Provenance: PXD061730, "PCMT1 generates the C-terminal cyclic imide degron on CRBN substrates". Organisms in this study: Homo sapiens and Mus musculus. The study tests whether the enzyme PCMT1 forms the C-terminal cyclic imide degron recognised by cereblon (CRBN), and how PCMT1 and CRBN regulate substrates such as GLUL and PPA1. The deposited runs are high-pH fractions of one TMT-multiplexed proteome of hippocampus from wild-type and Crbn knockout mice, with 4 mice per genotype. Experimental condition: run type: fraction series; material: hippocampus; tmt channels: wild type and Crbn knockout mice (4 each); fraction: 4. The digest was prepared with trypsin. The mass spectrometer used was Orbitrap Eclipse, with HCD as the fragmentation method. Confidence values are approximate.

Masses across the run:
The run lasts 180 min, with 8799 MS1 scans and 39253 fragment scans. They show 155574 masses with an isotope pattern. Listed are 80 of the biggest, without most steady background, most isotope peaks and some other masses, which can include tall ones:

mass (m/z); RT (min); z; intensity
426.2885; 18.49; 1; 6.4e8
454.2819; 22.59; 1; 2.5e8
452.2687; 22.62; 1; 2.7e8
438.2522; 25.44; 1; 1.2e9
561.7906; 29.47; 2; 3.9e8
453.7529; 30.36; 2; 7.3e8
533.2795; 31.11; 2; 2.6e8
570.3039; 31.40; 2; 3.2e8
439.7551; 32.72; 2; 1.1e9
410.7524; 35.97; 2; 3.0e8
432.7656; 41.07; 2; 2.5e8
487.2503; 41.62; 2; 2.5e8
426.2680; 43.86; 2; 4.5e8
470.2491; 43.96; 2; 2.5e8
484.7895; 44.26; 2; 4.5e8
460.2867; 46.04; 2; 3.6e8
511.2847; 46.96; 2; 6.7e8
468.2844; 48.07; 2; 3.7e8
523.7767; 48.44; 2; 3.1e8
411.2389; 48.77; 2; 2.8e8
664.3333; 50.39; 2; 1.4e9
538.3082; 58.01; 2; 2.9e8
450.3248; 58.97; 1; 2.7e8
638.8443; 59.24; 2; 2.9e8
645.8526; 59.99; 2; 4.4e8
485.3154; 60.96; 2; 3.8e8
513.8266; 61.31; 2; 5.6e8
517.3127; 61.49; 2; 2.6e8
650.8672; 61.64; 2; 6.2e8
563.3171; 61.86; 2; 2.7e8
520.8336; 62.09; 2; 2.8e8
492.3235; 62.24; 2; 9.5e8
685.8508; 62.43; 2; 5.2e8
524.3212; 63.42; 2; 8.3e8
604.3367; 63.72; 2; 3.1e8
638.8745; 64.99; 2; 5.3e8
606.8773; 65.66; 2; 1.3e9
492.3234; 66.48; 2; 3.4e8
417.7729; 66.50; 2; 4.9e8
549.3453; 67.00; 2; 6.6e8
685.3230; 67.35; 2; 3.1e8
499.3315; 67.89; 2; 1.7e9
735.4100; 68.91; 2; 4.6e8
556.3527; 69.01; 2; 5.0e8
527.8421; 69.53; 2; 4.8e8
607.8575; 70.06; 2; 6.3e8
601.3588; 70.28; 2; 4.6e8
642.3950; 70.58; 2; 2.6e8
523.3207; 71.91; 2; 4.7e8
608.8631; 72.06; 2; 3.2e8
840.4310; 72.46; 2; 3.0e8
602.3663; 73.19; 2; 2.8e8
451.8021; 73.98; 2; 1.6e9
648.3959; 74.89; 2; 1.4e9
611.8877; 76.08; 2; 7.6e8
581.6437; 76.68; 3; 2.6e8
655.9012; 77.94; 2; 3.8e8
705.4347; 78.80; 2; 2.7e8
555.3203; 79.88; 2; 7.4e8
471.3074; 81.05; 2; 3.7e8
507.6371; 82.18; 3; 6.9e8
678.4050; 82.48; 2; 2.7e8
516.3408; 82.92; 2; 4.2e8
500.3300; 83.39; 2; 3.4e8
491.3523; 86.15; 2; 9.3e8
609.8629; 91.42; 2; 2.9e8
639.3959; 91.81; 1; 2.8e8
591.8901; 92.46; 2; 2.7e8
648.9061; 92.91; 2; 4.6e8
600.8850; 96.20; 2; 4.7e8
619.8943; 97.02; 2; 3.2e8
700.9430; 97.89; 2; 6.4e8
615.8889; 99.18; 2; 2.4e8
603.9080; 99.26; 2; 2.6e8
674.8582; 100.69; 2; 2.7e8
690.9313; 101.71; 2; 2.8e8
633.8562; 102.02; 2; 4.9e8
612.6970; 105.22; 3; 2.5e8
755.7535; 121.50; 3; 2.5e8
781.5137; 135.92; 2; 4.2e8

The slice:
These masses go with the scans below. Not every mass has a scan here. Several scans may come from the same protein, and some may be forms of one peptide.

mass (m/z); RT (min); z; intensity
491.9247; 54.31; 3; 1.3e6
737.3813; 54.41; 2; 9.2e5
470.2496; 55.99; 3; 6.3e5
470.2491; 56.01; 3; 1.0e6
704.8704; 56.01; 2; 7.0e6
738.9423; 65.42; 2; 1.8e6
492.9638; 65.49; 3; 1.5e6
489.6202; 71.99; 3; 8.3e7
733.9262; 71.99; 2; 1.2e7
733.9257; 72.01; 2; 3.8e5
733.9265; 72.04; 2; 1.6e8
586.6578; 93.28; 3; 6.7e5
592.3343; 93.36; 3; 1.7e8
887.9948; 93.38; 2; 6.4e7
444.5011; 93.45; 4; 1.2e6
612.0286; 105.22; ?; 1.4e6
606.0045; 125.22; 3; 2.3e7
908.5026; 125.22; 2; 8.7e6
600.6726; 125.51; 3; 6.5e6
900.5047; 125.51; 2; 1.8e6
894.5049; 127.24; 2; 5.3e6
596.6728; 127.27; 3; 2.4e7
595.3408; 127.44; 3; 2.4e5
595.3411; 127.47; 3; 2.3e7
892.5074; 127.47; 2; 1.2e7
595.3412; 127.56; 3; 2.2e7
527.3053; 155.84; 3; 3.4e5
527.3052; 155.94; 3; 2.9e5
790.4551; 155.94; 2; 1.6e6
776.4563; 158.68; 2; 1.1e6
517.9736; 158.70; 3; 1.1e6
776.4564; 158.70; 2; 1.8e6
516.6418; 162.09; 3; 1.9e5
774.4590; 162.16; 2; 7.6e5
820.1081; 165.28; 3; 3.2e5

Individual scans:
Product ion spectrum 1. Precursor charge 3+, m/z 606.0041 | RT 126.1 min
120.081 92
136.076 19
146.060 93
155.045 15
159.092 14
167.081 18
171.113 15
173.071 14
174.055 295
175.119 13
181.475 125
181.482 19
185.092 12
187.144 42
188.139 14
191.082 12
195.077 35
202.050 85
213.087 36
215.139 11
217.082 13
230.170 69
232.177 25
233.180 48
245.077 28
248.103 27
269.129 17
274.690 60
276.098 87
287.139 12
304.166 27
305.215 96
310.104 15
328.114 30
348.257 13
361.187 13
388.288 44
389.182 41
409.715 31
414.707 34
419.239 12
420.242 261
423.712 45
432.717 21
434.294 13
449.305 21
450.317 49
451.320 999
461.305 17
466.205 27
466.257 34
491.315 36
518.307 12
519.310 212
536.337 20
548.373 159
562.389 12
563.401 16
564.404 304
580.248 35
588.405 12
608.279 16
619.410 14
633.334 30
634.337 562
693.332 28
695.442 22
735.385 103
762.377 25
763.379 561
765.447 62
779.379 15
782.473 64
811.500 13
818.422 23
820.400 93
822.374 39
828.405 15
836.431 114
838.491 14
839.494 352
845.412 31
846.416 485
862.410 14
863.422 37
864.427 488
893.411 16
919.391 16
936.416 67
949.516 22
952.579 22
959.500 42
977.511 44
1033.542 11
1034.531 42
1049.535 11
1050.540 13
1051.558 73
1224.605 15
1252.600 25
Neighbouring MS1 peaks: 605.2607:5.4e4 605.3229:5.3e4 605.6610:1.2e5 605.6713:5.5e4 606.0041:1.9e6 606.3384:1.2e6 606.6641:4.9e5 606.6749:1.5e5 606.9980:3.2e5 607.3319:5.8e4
Sequence: [+304.2071]-DVDETIGW[+31.9898]IK[+304.2071] (high)
Ions assigned: W immonium 159.092, IG internal 171.113, TI-CO internal 187.144, TI internal 215.139, DE-CO internal 217.082, DE internal 245.077, GW[+31.9898]-CO internal 248.103, GW[+31.9898] internal 276.098, cleaved tag 305.215, IGW[+31.9898] internal 389.182, b1 420.242, y1-NH3 434.294, y1 451.320, y9 3+ 466.257, a2 491.315, y6-H2O 2+ 518.307, b2 519.310, y2 564.404, b3 634.337, a4 735.385, b4 763.379, y3-NH3 765.447, y3 782.473, a5 836.431, y4 839.494, b5-H2O 846.416, b5 864.427, a6 949.516, y5 952.579, b6-H2O 959.500, b6 977.511, b7 1034.531, a8 1224.605, b8 1252.600

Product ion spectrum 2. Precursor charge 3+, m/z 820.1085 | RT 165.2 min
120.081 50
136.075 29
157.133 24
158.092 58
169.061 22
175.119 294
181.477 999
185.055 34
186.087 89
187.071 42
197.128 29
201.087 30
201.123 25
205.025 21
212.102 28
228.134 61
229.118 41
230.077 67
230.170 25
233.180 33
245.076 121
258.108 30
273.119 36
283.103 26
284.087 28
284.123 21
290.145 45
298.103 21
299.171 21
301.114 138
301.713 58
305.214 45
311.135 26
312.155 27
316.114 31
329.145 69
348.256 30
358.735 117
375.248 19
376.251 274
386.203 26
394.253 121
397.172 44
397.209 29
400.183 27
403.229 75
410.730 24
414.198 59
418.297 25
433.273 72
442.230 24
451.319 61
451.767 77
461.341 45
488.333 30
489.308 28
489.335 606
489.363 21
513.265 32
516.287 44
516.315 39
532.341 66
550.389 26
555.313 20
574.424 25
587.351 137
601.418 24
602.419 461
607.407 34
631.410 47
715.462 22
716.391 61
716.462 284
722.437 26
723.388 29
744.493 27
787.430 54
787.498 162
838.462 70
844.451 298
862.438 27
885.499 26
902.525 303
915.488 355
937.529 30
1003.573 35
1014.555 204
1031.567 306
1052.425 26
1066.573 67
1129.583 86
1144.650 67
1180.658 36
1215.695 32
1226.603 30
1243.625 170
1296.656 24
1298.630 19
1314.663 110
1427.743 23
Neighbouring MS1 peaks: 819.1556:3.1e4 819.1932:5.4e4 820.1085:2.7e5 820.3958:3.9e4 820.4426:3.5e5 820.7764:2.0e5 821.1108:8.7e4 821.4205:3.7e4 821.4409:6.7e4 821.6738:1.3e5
Sequence: [+304.2071]-ALINADELANDVAGAEALLDR (very high)
Ions assigned: y1-NH3 158.092, y1 175.119, NA internal 186.087, AD internal 187.071, AE internal 201.087, LD-CO internal 201.123, IN internal 228.134, LD internal 229.118, ND internal 230.077, DE internal 245.076, GAE internal 258.108, y2-NH3 273.119, y2 290.145, ADE-H2O internal 298.103, INA internal 299.171, NAD internal 301.114, cleaved tag 305.214, ADE internal 316.114, NDV internal 329.145, a1 348.256, b1 376.251, y3-NH3 386.203, ANDV internal 400.183, y3 403.229, INAD internal 414.198, a2 461.341, b2 489.335, y4 516.315, a3 574.424, y5 587.351, b3 602.419, y6 716.391, b4 716.462, y7 787.430, b5 787.498, y8 844.451, b6-NH3 885.499, b6 902.525, y9 915.488, a7 1003.573, y10 1014.555, b7 1031.567, y11 1129.583, b8 1144.650, b9 1215.695, y12-NH3 1226.603, y12 1243.625, y13-H2O 1296.656, y13 1314.663, y14 1427.743
Probable co-eluting peptide: [+304.2071]-LGFSEVELVQMVVDGVK[+304.2071], 3+, precursor 819.80. Ions: y1 451.319, y2 550.389, y3 607.407, y4 722.437, b5 838.462, b6 937.529, b7 1066.573

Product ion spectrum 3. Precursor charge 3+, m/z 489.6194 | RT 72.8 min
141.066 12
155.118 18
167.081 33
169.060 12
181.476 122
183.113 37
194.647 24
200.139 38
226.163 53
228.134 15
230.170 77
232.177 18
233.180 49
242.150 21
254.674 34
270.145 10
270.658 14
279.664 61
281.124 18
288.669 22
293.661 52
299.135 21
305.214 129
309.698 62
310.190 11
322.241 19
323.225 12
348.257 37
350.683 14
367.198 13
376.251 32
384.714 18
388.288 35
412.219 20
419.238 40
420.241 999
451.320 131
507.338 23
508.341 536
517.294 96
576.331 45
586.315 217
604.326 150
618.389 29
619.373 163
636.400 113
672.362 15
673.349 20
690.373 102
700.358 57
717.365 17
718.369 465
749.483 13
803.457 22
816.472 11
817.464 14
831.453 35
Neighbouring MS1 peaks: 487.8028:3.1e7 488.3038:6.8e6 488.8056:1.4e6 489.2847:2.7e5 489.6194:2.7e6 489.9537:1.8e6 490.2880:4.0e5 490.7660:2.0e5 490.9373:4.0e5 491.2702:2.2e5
Sequence: [+304.2071]-DPSNLQGK[+304.2071] (very high)
Ions assigned: NL-CO internal 200.139, y1 2+ 226.163, NL internal 228.134, LQ internal 242.150, y2 2+ 254.674, PSN-H2O internal 281.124, PSN internal 299.135, cleaved tag 305.214, y3-NH3 2+ 310.190, PSNL internal 412.219, b1 420.241, y1 451.320, y2 508.341, b2 517.294, a3 576.331, b3-H2O 586.315, b3 604.326, y3-H2O 618.389, y3-NH3 619.373, y3 636.400, a4 690.373, b4-H2O 700.358, b4 718.369, y4 749.483, a5 803.457, b5 831.453

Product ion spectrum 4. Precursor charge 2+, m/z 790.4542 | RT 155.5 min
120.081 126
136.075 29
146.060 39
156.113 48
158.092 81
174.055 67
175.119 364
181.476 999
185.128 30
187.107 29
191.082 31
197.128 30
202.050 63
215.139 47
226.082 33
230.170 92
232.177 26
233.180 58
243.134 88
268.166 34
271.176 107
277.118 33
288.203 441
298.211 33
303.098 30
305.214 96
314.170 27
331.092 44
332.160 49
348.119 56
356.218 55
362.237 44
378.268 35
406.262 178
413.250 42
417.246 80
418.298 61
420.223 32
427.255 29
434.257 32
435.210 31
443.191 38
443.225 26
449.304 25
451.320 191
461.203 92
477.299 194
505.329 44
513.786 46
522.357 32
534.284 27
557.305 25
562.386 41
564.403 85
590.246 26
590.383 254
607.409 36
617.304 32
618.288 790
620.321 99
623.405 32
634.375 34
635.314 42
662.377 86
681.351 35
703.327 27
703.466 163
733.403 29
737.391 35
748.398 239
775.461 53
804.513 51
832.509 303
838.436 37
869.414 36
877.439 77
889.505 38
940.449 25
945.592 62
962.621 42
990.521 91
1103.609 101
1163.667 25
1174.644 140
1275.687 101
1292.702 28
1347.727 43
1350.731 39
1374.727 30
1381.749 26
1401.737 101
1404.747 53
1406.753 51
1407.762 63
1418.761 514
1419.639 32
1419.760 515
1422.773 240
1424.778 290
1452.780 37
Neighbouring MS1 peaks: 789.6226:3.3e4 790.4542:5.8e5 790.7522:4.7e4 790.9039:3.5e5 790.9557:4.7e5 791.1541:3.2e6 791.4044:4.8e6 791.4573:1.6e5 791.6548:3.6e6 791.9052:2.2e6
Sequence: [+304.2071]-TALLELW[+31.9898]ELR (high)
Ions assigned: y1-NH3 158.092, y1 175.119, y2-NH3 271.176, y2 288.203, ALL internal 298.211, cleaved tag 305.214, LLE internal 356.218, a1 378.268, b1 406.262, y3 417.246, ALLE internal 427.255, ELW[+31.9898]-H2O internal 443.191, a2 449.304, ELW[+31.9898] internal 461.203, b2 477.299, a3 562.386, ELW[+31.9898]E internal 590.246, b3 590.383, y4-H2O 617.304, y4-NH3 618.288, y4 635.314, b4 703.466, y5 748.398, a5 804.513, b5 832.509, y6 877.439, b6 945.592, y7 990.521, y8 1103.609, b7 1163.667, y9 1174.644, b8 1292.702

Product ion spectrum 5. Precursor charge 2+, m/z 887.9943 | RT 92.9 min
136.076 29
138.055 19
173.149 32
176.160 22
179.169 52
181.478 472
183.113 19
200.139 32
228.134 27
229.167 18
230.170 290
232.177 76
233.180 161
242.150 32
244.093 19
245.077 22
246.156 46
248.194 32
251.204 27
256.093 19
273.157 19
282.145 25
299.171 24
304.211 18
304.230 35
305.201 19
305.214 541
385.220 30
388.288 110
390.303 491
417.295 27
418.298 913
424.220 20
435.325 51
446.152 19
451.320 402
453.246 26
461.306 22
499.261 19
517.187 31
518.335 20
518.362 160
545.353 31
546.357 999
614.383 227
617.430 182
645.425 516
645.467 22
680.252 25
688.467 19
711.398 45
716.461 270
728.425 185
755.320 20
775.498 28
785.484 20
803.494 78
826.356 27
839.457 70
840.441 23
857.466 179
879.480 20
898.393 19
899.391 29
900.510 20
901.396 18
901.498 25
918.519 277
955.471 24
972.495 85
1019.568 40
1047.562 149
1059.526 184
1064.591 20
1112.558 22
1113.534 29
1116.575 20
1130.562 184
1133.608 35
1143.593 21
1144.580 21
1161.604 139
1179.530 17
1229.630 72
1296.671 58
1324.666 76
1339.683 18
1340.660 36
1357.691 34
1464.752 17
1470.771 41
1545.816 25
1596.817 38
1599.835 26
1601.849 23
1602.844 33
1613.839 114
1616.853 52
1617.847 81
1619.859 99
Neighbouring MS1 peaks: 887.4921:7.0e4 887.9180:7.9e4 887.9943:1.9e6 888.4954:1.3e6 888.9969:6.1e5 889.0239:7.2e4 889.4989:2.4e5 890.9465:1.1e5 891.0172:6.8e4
Sequence: [+304.2071]-LQVASDENYK[+304.2071] (very high)
Ions assigned: Y immonium 136.076, QV-CO internal 200.139, QV internal 228.134, EN internal 244.093, DE internal 245.077, QVA internal 299.171, cleaved tag 305.214, a1 390.303, b1 418.298, SDEN internal 446.152, y1 451.320, a2 518.362, b2 546.357, y2 614.383, a3 617.430, b3 645.425, a4 688.467, y3-NH3 711.398, b4 716.461, y3 728.425, a5 775.498, b5-H2O 785.484, b5 803.494, y4-H2O 839.457, y4-NH3 840.441, y4 857.466, prec-NH3 2+ 879.480, b6-H2O 900.510, b6-NH3 901.498, b6 918.519, y5-NH3 955.471, y5 972.495, a7 1019.568, b7 1047.562, y6 1059.526, y7-H2O 1112.558, y7-NH3 1113.534, y7 1130.562, a8 1133.608, b8-H2O 1143.593, b8-NH3 1144.580, b8 1161.604, y8 1229.630, a9 1296.671, b9 1324.666, y9-H2O 1339.683, y9-NH3 1340.660, y9 1357.691

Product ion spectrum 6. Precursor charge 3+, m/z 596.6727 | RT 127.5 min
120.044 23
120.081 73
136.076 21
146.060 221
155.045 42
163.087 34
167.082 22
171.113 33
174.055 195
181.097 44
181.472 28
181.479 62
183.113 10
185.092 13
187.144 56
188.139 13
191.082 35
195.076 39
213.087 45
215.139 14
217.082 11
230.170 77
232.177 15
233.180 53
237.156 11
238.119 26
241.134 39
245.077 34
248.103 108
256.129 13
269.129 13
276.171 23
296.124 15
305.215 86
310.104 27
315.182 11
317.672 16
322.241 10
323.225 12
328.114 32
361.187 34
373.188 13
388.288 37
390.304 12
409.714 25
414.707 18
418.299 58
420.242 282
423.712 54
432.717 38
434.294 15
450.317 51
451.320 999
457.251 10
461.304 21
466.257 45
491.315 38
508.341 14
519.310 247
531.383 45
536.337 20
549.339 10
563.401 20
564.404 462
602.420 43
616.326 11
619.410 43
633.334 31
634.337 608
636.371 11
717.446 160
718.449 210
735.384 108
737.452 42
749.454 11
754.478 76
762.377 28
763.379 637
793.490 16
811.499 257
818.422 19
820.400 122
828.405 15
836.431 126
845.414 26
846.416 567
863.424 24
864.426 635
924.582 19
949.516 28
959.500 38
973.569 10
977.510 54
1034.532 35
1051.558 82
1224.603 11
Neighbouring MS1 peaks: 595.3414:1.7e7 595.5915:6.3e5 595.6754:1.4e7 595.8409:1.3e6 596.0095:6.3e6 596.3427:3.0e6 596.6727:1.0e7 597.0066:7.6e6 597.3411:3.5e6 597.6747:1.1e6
Against scan 1, this peptide measures about 27.99 Da lighter. Shared peaks include scan 1's b2, b3, b4, b5, b6, b7, y1 and y2. Shifted by that mass: scan 1's b8 to 1224.603, y3 to 754.478, y4 to 811.499, y5 to 924.582.
Sequence: [+304.2071]-DVDETIGW[+3.9949]IK[+304.2071] (high)
Ions assigned: IG internal 171.113, TI-CO internal 187.144, TI internal 215.139, DE-CO internal 217.082, DE internal 245.077, GW[+3.9949] internal 248.103, cleaved tag 305.215, IGW[+3.9949] internal 361.187, b1 420.242, y1-NH3 434.294, y1 451.320, a2 491.315, b2 519.310, y2 564.404, b3-H2O 616.326, b3 634.337, a4 735.384, y3-NH3 737.452, y3 754.478, b4 763.379, y4-H2O 793.490, y4 811.499, a5 836.431, b5-H2O 846.416, b5 864.426, y5 924.582, a6 949.516, b6-H2O 959.500, b6 977.510, b7 1034.532, b8 1224.603

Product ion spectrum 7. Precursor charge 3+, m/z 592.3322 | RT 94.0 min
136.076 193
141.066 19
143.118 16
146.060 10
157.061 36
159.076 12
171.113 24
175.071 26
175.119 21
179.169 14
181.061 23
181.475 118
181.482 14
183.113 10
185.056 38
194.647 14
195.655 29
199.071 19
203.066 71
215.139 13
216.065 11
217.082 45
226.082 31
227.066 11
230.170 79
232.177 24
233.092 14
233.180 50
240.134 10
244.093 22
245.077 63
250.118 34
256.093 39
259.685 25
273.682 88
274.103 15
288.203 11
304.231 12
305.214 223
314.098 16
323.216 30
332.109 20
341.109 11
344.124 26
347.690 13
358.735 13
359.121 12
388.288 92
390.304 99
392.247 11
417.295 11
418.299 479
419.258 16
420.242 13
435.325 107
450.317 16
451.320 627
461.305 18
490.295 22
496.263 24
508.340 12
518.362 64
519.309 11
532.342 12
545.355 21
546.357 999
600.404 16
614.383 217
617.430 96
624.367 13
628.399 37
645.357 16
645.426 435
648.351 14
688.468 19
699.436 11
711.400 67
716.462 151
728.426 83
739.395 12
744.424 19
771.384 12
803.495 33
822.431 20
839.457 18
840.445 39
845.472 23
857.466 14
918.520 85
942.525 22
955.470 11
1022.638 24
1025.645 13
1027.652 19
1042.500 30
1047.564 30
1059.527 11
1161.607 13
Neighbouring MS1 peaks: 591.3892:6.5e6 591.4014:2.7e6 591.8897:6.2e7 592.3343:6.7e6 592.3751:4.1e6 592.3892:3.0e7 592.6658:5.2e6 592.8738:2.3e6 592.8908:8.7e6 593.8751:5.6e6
Same neutral mass as scan 5, at another charge. The peaks in common include that scan's b6, b7, b8, y1, y2, y3, y4 and y6.
Sequence: [+304.2071]-LQVASDENYK[+304.2071] (very high)
Ions assigned: Y immonium 136.076, AS-H2O internal 141.066, VA-CO internal 143.118, AS internal 159.076, VA internal 171.113, SD-CO internal 175.071, SD-H2O internal 185.056, SD internal 203.066, DE-CO internal 217.082, EN-H2O internal 226.082, DE-H2O internal 227.066, EN internal 244.093, DE internal 245.077, ASD-H2O internal 256.093, ASD internal 274.103, cleaved tag 305.214, SDE-H2O internal 314.098, SDE internal 332.109, DEN-H2O internal 341.109, DEN internal 359.121, a1 390.304, b1 418.299, y1 451.320, a2 518.362, b2 546.357, y2 614.383, a3 617.430, b3-NH3 628.399, b3 645.426, a4 688.468, b4-NH3 699.436, y3-NH3 711.400, b4 716.462, y3 728.426, b5 803.495, y4-H2O 839.457, y4-NH3 840.445, y4 857.466, b6 918.520, y5-NH3 955.470, y6-NH3 1042.500, b7 1047.564, y6 1059.527, b8 1161.607

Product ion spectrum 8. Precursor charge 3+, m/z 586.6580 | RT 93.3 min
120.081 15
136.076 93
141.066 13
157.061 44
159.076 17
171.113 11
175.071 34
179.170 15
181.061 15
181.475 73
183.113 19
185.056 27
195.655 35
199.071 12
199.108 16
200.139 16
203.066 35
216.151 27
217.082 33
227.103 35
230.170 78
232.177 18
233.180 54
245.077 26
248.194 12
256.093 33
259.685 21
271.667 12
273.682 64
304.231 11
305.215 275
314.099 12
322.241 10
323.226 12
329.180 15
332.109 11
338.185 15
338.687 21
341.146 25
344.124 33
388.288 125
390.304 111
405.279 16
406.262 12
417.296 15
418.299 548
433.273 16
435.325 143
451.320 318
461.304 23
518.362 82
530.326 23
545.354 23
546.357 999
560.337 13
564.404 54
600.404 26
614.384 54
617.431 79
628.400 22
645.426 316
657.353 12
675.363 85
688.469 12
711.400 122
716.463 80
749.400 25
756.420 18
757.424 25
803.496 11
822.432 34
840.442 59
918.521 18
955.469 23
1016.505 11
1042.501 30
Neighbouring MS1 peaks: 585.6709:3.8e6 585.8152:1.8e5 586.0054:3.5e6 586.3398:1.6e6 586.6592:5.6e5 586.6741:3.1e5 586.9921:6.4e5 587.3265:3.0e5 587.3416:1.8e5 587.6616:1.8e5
Relative to scan 5, the neutral mass is about 17.02 Da lighter. Recurring here: scan 5's b1, b2, b3, b4, b5, b6, y1 and y2. Moved by the same mass: that scan's y3 to 711.400, y4 to 840.442, y5 to 955.469, y6 to 1042.501.
Sequence: [+304.2071]-LQVASDEN[-17.0265]YK[+304.2071] (moderate)
Ions assigned: Y immonium 136.076, AS-H2O internal 141.066, AS internal 159.076, VA internal 171.113, SD-CO internal 175.071, SD-H2O internal 185.056, SD internal 203.066, DE-CO internal 217.082, DE internal 245.077, cleaved tag 305.215, SDE-H2O internal 314.099, SDE internal 332.109, a1 390.304, b1 418.299, y1 451.320, a2 518.362, b2 546.357, y2 614.384, a3 617.431, b3-NH3 628.400, b3 645.426, a4 688.469, y3 711.400, b4 716.463, b5 803.496, y4-H2O 822.432, y4 840.442, b6 918.521, y5 955.469, y6 1042.501

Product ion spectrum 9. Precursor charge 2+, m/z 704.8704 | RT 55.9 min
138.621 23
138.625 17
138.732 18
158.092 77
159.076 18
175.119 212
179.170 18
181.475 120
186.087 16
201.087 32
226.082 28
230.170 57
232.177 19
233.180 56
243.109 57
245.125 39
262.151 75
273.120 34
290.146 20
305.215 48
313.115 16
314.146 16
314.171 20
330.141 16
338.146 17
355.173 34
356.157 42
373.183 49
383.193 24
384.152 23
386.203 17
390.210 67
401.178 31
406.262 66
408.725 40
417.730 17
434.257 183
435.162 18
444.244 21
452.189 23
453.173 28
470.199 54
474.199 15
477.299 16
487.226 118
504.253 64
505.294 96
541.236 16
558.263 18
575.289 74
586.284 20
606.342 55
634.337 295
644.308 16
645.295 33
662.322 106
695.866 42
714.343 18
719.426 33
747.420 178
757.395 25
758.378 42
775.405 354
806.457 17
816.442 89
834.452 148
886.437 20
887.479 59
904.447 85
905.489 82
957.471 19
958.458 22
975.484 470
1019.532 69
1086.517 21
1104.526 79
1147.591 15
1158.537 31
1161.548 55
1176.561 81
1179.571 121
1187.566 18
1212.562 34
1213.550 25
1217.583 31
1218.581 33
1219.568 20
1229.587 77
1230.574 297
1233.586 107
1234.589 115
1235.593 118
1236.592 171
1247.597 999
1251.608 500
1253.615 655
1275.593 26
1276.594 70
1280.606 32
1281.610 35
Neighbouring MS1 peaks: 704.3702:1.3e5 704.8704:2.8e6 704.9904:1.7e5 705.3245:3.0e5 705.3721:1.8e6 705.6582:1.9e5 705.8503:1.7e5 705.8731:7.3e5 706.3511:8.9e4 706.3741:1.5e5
Sequence: [+304.2071]-EAELSANQSR (very high)
Ions assigned: y1-NH3 158.092, SA internal 159.076, y1 175.119, AN internal 186.087, AE internal 201.087, NQ internal 243.109, y2-NH3 245.125, y2 262.151, SAN internal 273.120, cleaved tag 305.215, ANQ internal 314.146, AEL internal 314.171, NQS internal 330.141, y3-NH3 373.183, LSAN internal 386.203, y3 390.210, SANQ internal 401.178, a1 406.262, b1 434.257, a2 477.299, y4-NH3 487.226, y4 504.253, b2 505.294, y5-NH3 558.263, y5 575.289, a3 606.342, b3 634.337, y6-H2O 644.308, y6-NH3 645.295, y6 662.322, prec-H2O 2+ 695.866, a4 719.426, b4 747.420, y7-H2O 757.395, y7-NH3 758.378, y7 775.405, a5 806.457, b5-H2O 816.442, b5 834.452, y8-H2O 886.437, b6-H2O 887.479, y8 904.447, b6 905.489, y9-H2O 957.471, y9-NH3 958.458, y9 975.484, b7 1019.532, b8 1147.591

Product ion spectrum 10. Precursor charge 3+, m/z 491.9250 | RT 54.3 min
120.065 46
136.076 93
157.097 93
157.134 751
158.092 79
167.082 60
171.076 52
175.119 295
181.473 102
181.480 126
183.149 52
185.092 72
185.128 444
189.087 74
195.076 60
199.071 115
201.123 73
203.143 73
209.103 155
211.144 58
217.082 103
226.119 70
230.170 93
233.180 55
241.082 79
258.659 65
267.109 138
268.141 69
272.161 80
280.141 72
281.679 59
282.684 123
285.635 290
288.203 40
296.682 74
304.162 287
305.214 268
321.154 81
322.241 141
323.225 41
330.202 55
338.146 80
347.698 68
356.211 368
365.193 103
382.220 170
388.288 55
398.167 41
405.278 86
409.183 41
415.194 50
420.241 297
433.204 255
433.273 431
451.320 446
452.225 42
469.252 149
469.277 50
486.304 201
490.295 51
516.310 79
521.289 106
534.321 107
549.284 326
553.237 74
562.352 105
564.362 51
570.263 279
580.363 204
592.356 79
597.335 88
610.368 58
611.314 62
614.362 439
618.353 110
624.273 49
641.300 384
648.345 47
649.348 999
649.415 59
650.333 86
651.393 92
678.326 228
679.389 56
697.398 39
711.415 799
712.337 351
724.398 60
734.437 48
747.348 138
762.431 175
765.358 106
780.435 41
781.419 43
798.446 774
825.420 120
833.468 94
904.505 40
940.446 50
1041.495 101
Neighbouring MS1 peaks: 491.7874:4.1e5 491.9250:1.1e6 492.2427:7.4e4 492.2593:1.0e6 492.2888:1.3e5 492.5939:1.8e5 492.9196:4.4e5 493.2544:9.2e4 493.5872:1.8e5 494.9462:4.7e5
Sequence: [+304.2071]-QTDLAAHEER (very high)
Ions assigned: y1-NH3 158.092, y1 175.119, AAH internal 280.141, y4 2+ 285.635, y2 304.162, cleaved tag 305.214, y5 2+ 321.154, AHE internal 338.146, a1 405.278, AAHE internal 409.183, y3-H2O 415.194, y3 433.204, b1 433.273, b2-H2O 516.310, b7 2+ 521.289, b2 534.321, y4-NH3 553.237, y4 570.263, y5-NH3 624.273, y5 641.300, b3 649.348, b9 2+ 650.333, y6 712.337, a4 734.437, b4 762.431, y7 825.420, b5 833.468, b6 904.505, y8 940.446, y9 1041.495

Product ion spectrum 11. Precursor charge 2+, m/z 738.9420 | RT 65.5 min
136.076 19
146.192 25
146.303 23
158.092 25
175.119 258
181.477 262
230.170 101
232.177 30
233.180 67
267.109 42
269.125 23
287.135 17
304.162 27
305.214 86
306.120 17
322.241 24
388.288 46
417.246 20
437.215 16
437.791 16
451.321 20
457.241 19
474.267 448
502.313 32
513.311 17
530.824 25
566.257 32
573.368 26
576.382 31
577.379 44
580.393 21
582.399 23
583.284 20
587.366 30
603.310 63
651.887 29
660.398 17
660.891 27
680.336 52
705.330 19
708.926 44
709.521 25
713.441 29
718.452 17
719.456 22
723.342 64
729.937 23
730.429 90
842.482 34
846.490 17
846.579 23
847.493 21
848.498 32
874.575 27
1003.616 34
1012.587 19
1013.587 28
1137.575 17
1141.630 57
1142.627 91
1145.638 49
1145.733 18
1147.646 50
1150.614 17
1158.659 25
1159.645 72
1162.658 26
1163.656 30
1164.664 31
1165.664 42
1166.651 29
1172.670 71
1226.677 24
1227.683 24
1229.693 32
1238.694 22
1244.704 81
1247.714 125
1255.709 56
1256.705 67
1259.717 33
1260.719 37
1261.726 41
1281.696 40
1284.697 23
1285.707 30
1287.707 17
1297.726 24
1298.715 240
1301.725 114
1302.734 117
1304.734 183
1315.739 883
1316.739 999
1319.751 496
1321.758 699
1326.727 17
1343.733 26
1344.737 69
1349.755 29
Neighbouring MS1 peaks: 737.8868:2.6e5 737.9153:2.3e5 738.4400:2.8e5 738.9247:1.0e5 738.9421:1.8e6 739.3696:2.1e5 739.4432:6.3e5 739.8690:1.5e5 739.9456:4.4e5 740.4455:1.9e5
Sequence: [+304.2071]-K[+304.2071]HEGLER (high)
Ions assigned: y1-NH3 158.092, y1 175.119, y2-NH3 287.135, y2 304.162, cleaved tag 305.214, y3 417.246, y4-NH3 457.241, y4 474.267, b4 2+ 530.824, b5 2+ 587.366, y5 603.310, b6 2+ 651.887, a1 709.521, y6-NH3 723.342, prec-H2O 2+ 729.937, prec-NH3 2+ 730.429, a2 846.579, b2 874.575, b3 1003.616

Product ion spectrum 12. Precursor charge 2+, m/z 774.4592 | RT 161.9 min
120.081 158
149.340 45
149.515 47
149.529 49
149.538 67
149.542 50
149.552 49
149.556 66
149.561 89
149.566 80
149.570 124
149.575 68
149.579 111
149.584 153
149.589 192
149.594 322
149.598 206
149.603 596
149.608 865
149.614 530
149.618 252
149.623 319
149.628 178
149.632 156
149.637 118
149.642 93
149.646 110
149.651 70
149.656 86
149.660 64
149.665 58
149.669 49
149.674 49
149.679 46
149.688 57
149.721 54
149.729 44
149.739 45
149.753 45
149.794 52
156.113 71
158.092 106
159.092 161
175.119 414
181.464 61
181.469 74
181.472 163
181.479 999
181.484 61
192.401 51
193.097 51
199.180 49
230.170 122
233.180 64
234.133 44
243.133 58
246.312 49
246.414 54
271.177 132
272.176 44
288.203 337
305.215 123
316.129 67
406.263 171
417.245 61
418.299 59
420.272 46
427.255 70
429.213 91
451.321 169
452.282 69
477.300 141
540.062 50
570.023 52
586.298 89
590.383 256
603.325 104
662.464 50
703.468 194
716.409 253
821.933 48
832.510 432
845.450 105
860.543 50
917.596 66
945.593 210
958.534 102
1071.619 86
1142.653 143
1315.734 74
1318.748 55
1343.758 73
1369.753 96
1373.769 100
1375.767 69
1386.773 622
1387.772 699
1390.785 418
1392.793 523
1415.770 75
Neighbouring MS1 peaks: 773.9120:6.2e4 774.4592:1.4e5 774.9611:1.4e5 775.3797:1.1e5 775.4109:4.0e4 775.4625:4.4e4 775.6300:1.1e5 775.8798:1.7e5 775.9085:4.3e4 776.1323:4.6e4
Against scan 4, this peptide measures about 31.99 Da lighter. The peaks in common include scan 4's b2, b3, b4, b5, b6, y1, y2 and y3. Moved by the same mass: scan 4's y4 to 603.325, y5 to 716.409, y6 to 845.450, y7 to 958.534, y8 to 1071.619.
Sequence: [+304.2071]-TALLELWELR (very high)
Ions assigned: y1-NH3 158.092, W immonium 159.092, y1 175.119, y2-NH3 271.177, y2 288.203, cleaved tag 305.215, b1 406.263, y3 417.245, ALLE internal 427.255, ELW internal 429.213, b2 477.300, y4-NH3 586.298, b3 590.383, y4 603.325, b4 703.468, y5 716.409, b5 832.510, y6 845.450, a6 917.596, b6 945.593, y7 958.534, y8 1071.619, y9 1142.653

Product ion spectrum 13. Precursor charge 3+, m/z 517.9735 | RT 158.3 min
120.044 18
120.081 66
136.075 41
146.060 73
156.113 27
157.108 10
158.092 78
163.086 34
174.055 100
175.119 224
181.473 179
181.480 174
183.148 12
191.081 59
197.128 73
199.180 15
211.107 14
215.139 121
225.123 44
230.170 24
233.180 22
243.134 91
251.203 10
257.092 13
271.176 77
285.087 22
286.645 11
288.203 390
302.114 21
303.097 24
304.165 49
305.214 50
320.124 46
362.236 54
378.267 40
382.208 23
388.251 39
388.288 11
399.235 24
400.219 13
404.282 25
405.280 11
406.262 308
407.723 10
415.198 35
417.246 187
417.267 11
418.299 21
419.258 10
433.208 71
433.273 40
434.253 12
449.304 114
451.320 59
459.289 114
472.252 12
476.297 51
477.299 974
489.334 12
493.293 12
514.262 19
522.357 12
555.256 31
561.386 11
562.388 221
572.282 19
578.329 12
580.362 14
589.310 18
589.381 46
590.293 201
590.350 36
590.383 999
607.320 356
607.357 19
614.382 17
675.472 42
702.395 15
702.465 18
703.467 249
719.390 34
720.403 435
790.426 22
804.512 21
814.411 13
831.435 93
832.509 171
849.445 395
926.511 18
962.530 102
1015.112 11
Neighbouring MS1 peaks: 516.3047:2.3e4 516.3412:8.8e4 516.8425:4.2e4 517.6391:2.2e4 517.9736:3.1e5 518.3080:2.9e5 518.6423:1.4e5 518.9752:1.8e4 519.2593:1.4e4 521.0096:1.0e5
Relative to scan 12, this peptide measures about 3.99 Da heavier. Recurring here: that scan's b1, b2, b3, b4, b5, y1, y2 and y3. Moved by the same mass: that scan's y4 to 607.320, y5 to 720.403, y6 to 849.445, y7 to 962.530.
Sequence: [+304.2071]-TALLELW[+3.9949]ELR (high)
Ions assigned: y1-H2O 157.108, y1-NH3 158.092, y1 175.119, LE-CO internal 215.139, LE-H2O internal 225.123, LE internal 243.134, y2-NH3 271.176, y2 288.203, W[+3.9949]E-H2O internal 302.114, y4 2+ 304.165, cleaved tag 305.214, W[+3.9949]E internal 320.124, a1 378.267, y3-H2O 399.235, y3-NH3 400.219, b1 406.262, ELW[+3.9949]-H2O internal 415.198, y3 417.246, ELW[+3.9949] internal 433.208, a2 449.304, b2-H2O 459.289, b2 477.299, a3 562.388, y4-H2O 589.310, y4-NH3 590.293, b3 590.383, y4 607.320, a4 675.472, y5-H2O 702.395, b4 703.467, y5 720.403, a5 804.512, y6-H2O 831.435, b5 832.509, y6 849.445, y7 962.530

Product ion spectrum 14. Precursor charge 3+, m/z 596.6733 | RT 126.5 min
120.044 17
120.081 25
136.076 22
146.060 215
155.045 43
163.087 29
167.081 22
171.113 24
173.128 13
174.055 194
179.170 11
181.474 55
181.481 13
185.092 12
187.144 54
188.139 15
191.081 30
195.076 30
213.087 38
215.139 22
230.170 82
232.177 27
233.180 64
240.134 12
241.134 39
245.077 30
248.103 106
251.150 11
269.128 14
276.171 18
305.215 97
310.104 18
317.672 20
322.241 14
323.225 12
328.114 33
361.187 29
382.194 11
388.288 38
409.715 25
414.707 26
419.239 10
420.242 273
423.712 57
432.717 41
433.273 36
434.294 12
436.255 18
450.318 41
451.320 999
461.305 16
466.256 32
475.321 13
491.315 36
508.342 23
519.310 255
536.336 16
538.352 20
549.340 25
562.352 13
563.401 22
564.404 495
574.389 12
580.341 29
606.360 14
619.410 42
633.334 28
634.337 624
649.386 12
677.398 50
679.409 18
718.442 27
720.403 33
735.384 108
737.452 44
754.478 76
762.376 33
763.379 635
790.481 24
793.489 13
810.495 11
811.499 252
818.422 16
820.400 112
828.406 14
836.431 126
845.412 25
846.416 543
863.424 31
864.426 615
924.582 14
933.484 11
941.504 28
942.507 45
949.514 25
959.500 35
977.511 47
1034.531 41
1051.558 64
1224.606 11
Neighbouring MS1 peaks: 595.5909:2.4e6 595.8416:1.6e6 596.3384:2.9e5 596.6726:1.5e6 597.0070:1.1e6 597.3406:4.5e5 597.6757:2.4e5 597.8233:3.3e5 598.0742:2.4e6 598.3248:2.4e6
Same precursor as scan 6. Shared peaks include that scan's b6, b7, b8, y1, y2, y3, y4 and y5.
Sequence: [+304.2071]-DVDETIGW[+3.9949]IK[+304.2071] (high)
Ions assigned: IG internal 171.113, TI-CO internal 187.144, TI internal 215.139, DE internal 245.077, GW[+3.9949] internal 248.103, cleaved tag 305.215, IGW[+3.9949] internal 361.187, b1 420.242, y1-NH3 434.294, y1 451.320, a2 491.315, b2 519.310, y2 564.404, b3 634.337, a4 735.384, y3-NH3 737.452, y3 754.478, b4 763.379, y4-H2O 793.489, y4 811.499, a5 836.431, b5-H2O 846.416, b5 864.426, y5 924.582, a6 949.514, b6-H2O 959.500, b6 977.511, b7 1034.531, b8 1224.606

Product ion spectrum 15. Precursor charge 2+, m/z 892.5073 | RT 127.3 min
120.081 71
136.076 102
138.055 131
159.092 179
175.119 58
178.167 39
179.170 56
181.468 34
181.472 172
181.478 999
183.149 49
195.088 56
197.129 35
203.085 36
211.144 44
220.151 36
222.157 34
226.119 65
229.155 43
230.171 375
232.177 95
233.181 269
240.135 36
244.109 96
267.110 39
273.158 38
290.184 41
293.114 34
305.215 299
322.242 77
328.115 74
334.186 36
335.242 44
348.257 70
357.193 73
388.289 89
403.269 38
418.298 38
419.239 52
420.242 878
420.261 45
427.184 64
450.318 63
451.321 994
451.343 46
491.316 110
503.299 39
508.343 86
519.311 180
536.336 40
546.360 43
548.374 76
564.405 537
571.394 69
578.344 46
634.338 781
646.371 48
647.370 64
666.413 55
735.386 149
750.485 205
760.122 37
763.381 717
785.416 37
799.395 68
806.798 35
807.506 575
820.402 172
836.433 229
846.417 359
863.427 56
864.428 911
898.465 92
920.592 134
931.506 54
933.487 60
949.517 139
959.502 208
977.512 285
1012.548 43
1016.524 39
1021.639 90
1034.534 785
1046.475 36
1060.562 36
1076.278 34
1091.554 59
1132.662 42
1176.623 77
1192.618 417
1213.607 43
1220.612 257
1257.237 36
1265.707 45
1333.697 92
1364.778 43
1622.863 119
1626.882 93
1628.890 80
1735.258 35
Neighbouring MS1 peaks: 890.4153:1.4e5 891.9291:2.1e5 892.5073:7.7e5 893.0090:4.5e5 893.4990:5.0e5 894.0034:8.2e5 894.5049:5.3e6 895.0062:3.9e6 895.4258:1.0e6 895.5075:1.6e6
Relative to scan 6, this peptide measures about 4.00 Da lighter. Shared peaks include scan 6's b2, b3, b4, b5, b6, b7, y1 and y2. Shifted by that mass: scan 6's b8 to 1220.612, y3 to 750.485, y4 to 807.506, y5 to 920.592.
Sequence: [+304.2071]-DVDETIGWIK[+304.2071] (very high)
Ions assigned: W immonium 159.092, GW internal 244.109, cleaved tag 305.215, IGW internal 357.193, b1 420.242, y1 451.321, a2 491.316, b2 519.311, y2 564.405, b3 634.338, a4 735.386, y3 750.485, b4 763.381, y4 807.506, a5 836.433, b5-H2O 846.417, b5 864.428, y5 920.592, a6 949.517, b6-H2O 959.502, b6 977.512, b7-H2O 1016.524, y6 1021.639, b7 1034.534, y7-H2O 1132.662, a8 1192.618, b8 1220.612, y8 1265.707, b9 1333.697, y9 1364.778

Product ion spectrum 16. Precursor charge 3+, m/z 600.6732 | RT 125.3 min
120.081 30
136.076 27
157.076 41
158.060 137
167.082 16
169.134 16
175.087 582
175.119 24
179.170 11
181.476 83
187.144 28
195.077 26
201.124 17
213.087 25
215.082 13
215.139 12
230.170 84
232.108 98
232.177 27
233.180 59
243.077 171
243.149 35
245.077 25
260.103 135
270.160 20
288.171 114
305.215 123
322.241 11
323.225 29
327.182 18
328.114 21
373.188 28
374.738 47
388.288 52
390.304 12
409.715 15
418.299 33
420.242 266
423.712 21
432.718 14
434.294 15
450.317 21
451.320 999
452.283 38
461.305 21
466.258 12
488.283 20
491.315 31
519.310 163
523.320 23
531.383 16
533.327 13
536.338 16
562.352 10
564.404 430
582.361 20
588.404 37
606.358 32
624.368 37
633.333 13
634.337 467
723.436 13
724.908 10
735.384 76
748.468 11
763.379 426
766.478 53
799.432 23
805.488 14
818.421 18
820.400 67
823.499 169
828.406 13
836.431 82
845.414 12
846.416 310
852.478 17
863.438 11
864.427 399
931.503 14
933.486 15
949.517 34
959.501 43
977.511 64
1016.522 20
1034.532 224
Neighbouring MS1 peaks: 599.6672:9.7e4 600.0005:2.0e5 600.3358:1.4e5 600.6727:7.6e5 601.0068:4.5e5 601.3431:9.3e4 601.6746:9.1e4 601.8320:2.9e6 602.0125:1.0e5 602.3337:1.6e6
Relative to scan 15, the neutral mass is about 16.00 Da heavier. The peaks in common include scan 15's b2, b3, b4, b5, b6, b7, y1 and y2. Shifted by that mass: that scan's y3 to 766.478, y4 to 823.499.
Sequence: [+304.2071]-DVDETIGW[+15.9949]IK[+304.2071] (high)
Ions assigned: TI-CO internal 187.144, TI internal 215.139, GW[+15.9949]-CO internal 232.108, DE internal 245.077, GW[+15.9949] internal 260.103, cleaved tag 305.215, IGW[+15.9949] internal 373.188, b1 420.242, y1-NH3 434.294, y1 451.320, a2 491.315, b2 519.310, y2 564.404, b3 634.337, a4 735.384, y3-H2O 748.468, b4 763.379, y3 766.478, y4-H2O 805.488, y4 823.499, a5 836.431, b5-H2O 846.416, b5 864.427, a6 949.517, b6-H2O 959.501, b6 977.511, b7-H2O 1016.522, b7 1034.532

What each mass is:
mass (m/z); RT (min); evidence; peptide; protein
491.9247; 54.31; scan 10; [+304.2071]-QTDLAAHEER; Sptan1
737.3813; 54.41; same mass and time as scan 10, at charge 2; [+304.2071]-QTDLAAHEER; Sptan1
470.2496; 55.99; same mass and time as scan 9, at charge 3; [+304.2071]-EAELSANQSR; Sptan1
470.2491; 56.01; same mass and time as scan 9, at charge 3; [+304.2071]-EAELSANQSR; Sptan1
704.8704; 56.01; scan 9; [+304.2071]-EAELSANQSR; Sptan1
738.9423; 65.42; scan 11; [+304.2071]-K[+304.2071]HEGLER; Sptan1
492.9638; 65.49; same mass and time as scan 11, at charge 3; [+304.2071]-K[+304.2071]HEGLER; Sptan1
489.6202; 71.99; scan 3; [+304.2071]-DPSNLQGK[+304.2071]; Sptan1
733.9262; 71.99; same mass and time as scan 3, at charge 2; [+304.2071]-DPSNLQGK[+304.2071]; Sptan1
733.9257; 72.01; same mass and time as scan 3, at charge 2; [+304.2071]-DPSNLQGK[+304.2071]; Sptan1
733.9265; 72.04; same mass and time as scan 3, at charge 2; [+304.2071]-DPSNLQGK[+304.2071]; Sptan1
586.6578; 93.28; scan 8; [+304.2071]-LQVASDEN[-17.0265]YK[+304.2071] (uncertain); Sptan1, if the peptide is right
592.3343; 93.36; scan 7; [+304.2071]-LQVASDENYK[+304.2071]; Sptan1
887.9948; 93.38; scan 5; [+304.2071]-LQVASDENYK[+304.2071]; Sptan1
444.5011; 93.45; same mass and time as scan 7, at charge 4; [+304.2071]-LQVASDENYK[+304.2071]; Sptan1
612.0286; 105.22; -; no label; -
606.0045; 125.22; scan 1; [+304.2071]-DVDETIGW[+31.9898]IK[+304.2071]; Sptan1
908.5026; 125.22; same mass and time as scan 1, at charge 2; [+304.2071]-DVDETIGW[+31.9898]IK[+304.2071]; Sptan1
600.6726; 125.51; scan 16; [+304.2071]-DVDETIGW[+15.9949]IK[+304.2071]; Sptan1
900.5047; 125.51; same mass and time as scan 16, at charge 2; [+304.2071]-DVDETIGW[+15.9949]IK[+304.2071]; Sptan1
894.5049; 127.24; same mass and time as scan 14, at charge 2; [+304.2071]-DVDETIGW[+3.9949]IK[+304.2071]; Sptan1
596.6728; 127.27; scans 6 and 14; [+304.2071]-DVDETIGW[+3.9949]IK[+304.2071]; Sptan1
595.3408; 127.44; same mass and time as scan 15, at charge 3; [+304.2071]-DVDETIGWIK[+304.2071]; Sptan1
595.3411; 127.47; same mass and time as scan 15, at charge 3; [+304.2071]-DVDETIGWIK[+304.2071]; Sptan1
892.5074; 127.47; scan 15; [+304.2071]-DVDETIGWIK[+304.2071]; Sptan1
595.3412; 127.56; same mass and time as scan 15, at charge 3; [+304.2071]-DVDETIGWIK[+304.2071]; Sptan1
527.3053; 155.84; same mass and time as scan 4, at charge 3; [+304.2071]-TALLELW[+31.9898]ELR; Sptan1
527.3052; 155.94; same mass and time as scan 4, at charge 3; [+304.2071]-TALLELW[+31.9898]ELR; Sptan1
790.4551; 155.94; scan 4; [+304.2071]-TALLELW[+31.9898]ELR; Sptan1
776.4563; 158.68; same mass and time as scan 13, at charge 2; [+304.2071]-TALLELW[+3.9949]ELR; Sptan1
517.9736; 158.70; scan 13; [+304.2071]-TALLELW[+3.9949]ELR; Sptan1
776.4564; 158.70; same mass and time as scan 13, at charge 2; [+304.2071]-TALLELW[+3.9949]ELR; Sptan1
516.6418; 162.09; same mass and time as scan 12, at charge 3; [+304.2071]-TALLELWELR; Sptan1
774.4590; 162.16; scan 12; [+304.2071]-TALLELWELR; Sptan1
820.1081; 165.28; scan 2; [+304.2071]-ALINADELANDVAGAEALLDR; Sptan1

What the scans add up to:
- Scans 1, 2, 3, 4, 5, 6, 7, 9, 10, 11, 12, 13, 14, 15 and 16: 8 peptides of Spectrin alpha chain, non-erythrocytic 1 (Sptan1, P16546). These scans cover residues 64-73, 195-204, 263-272, 296-302, 382-402, 450-459, 603-610 and 618-627 of its 2472 residues. Scan 8 may belong here too.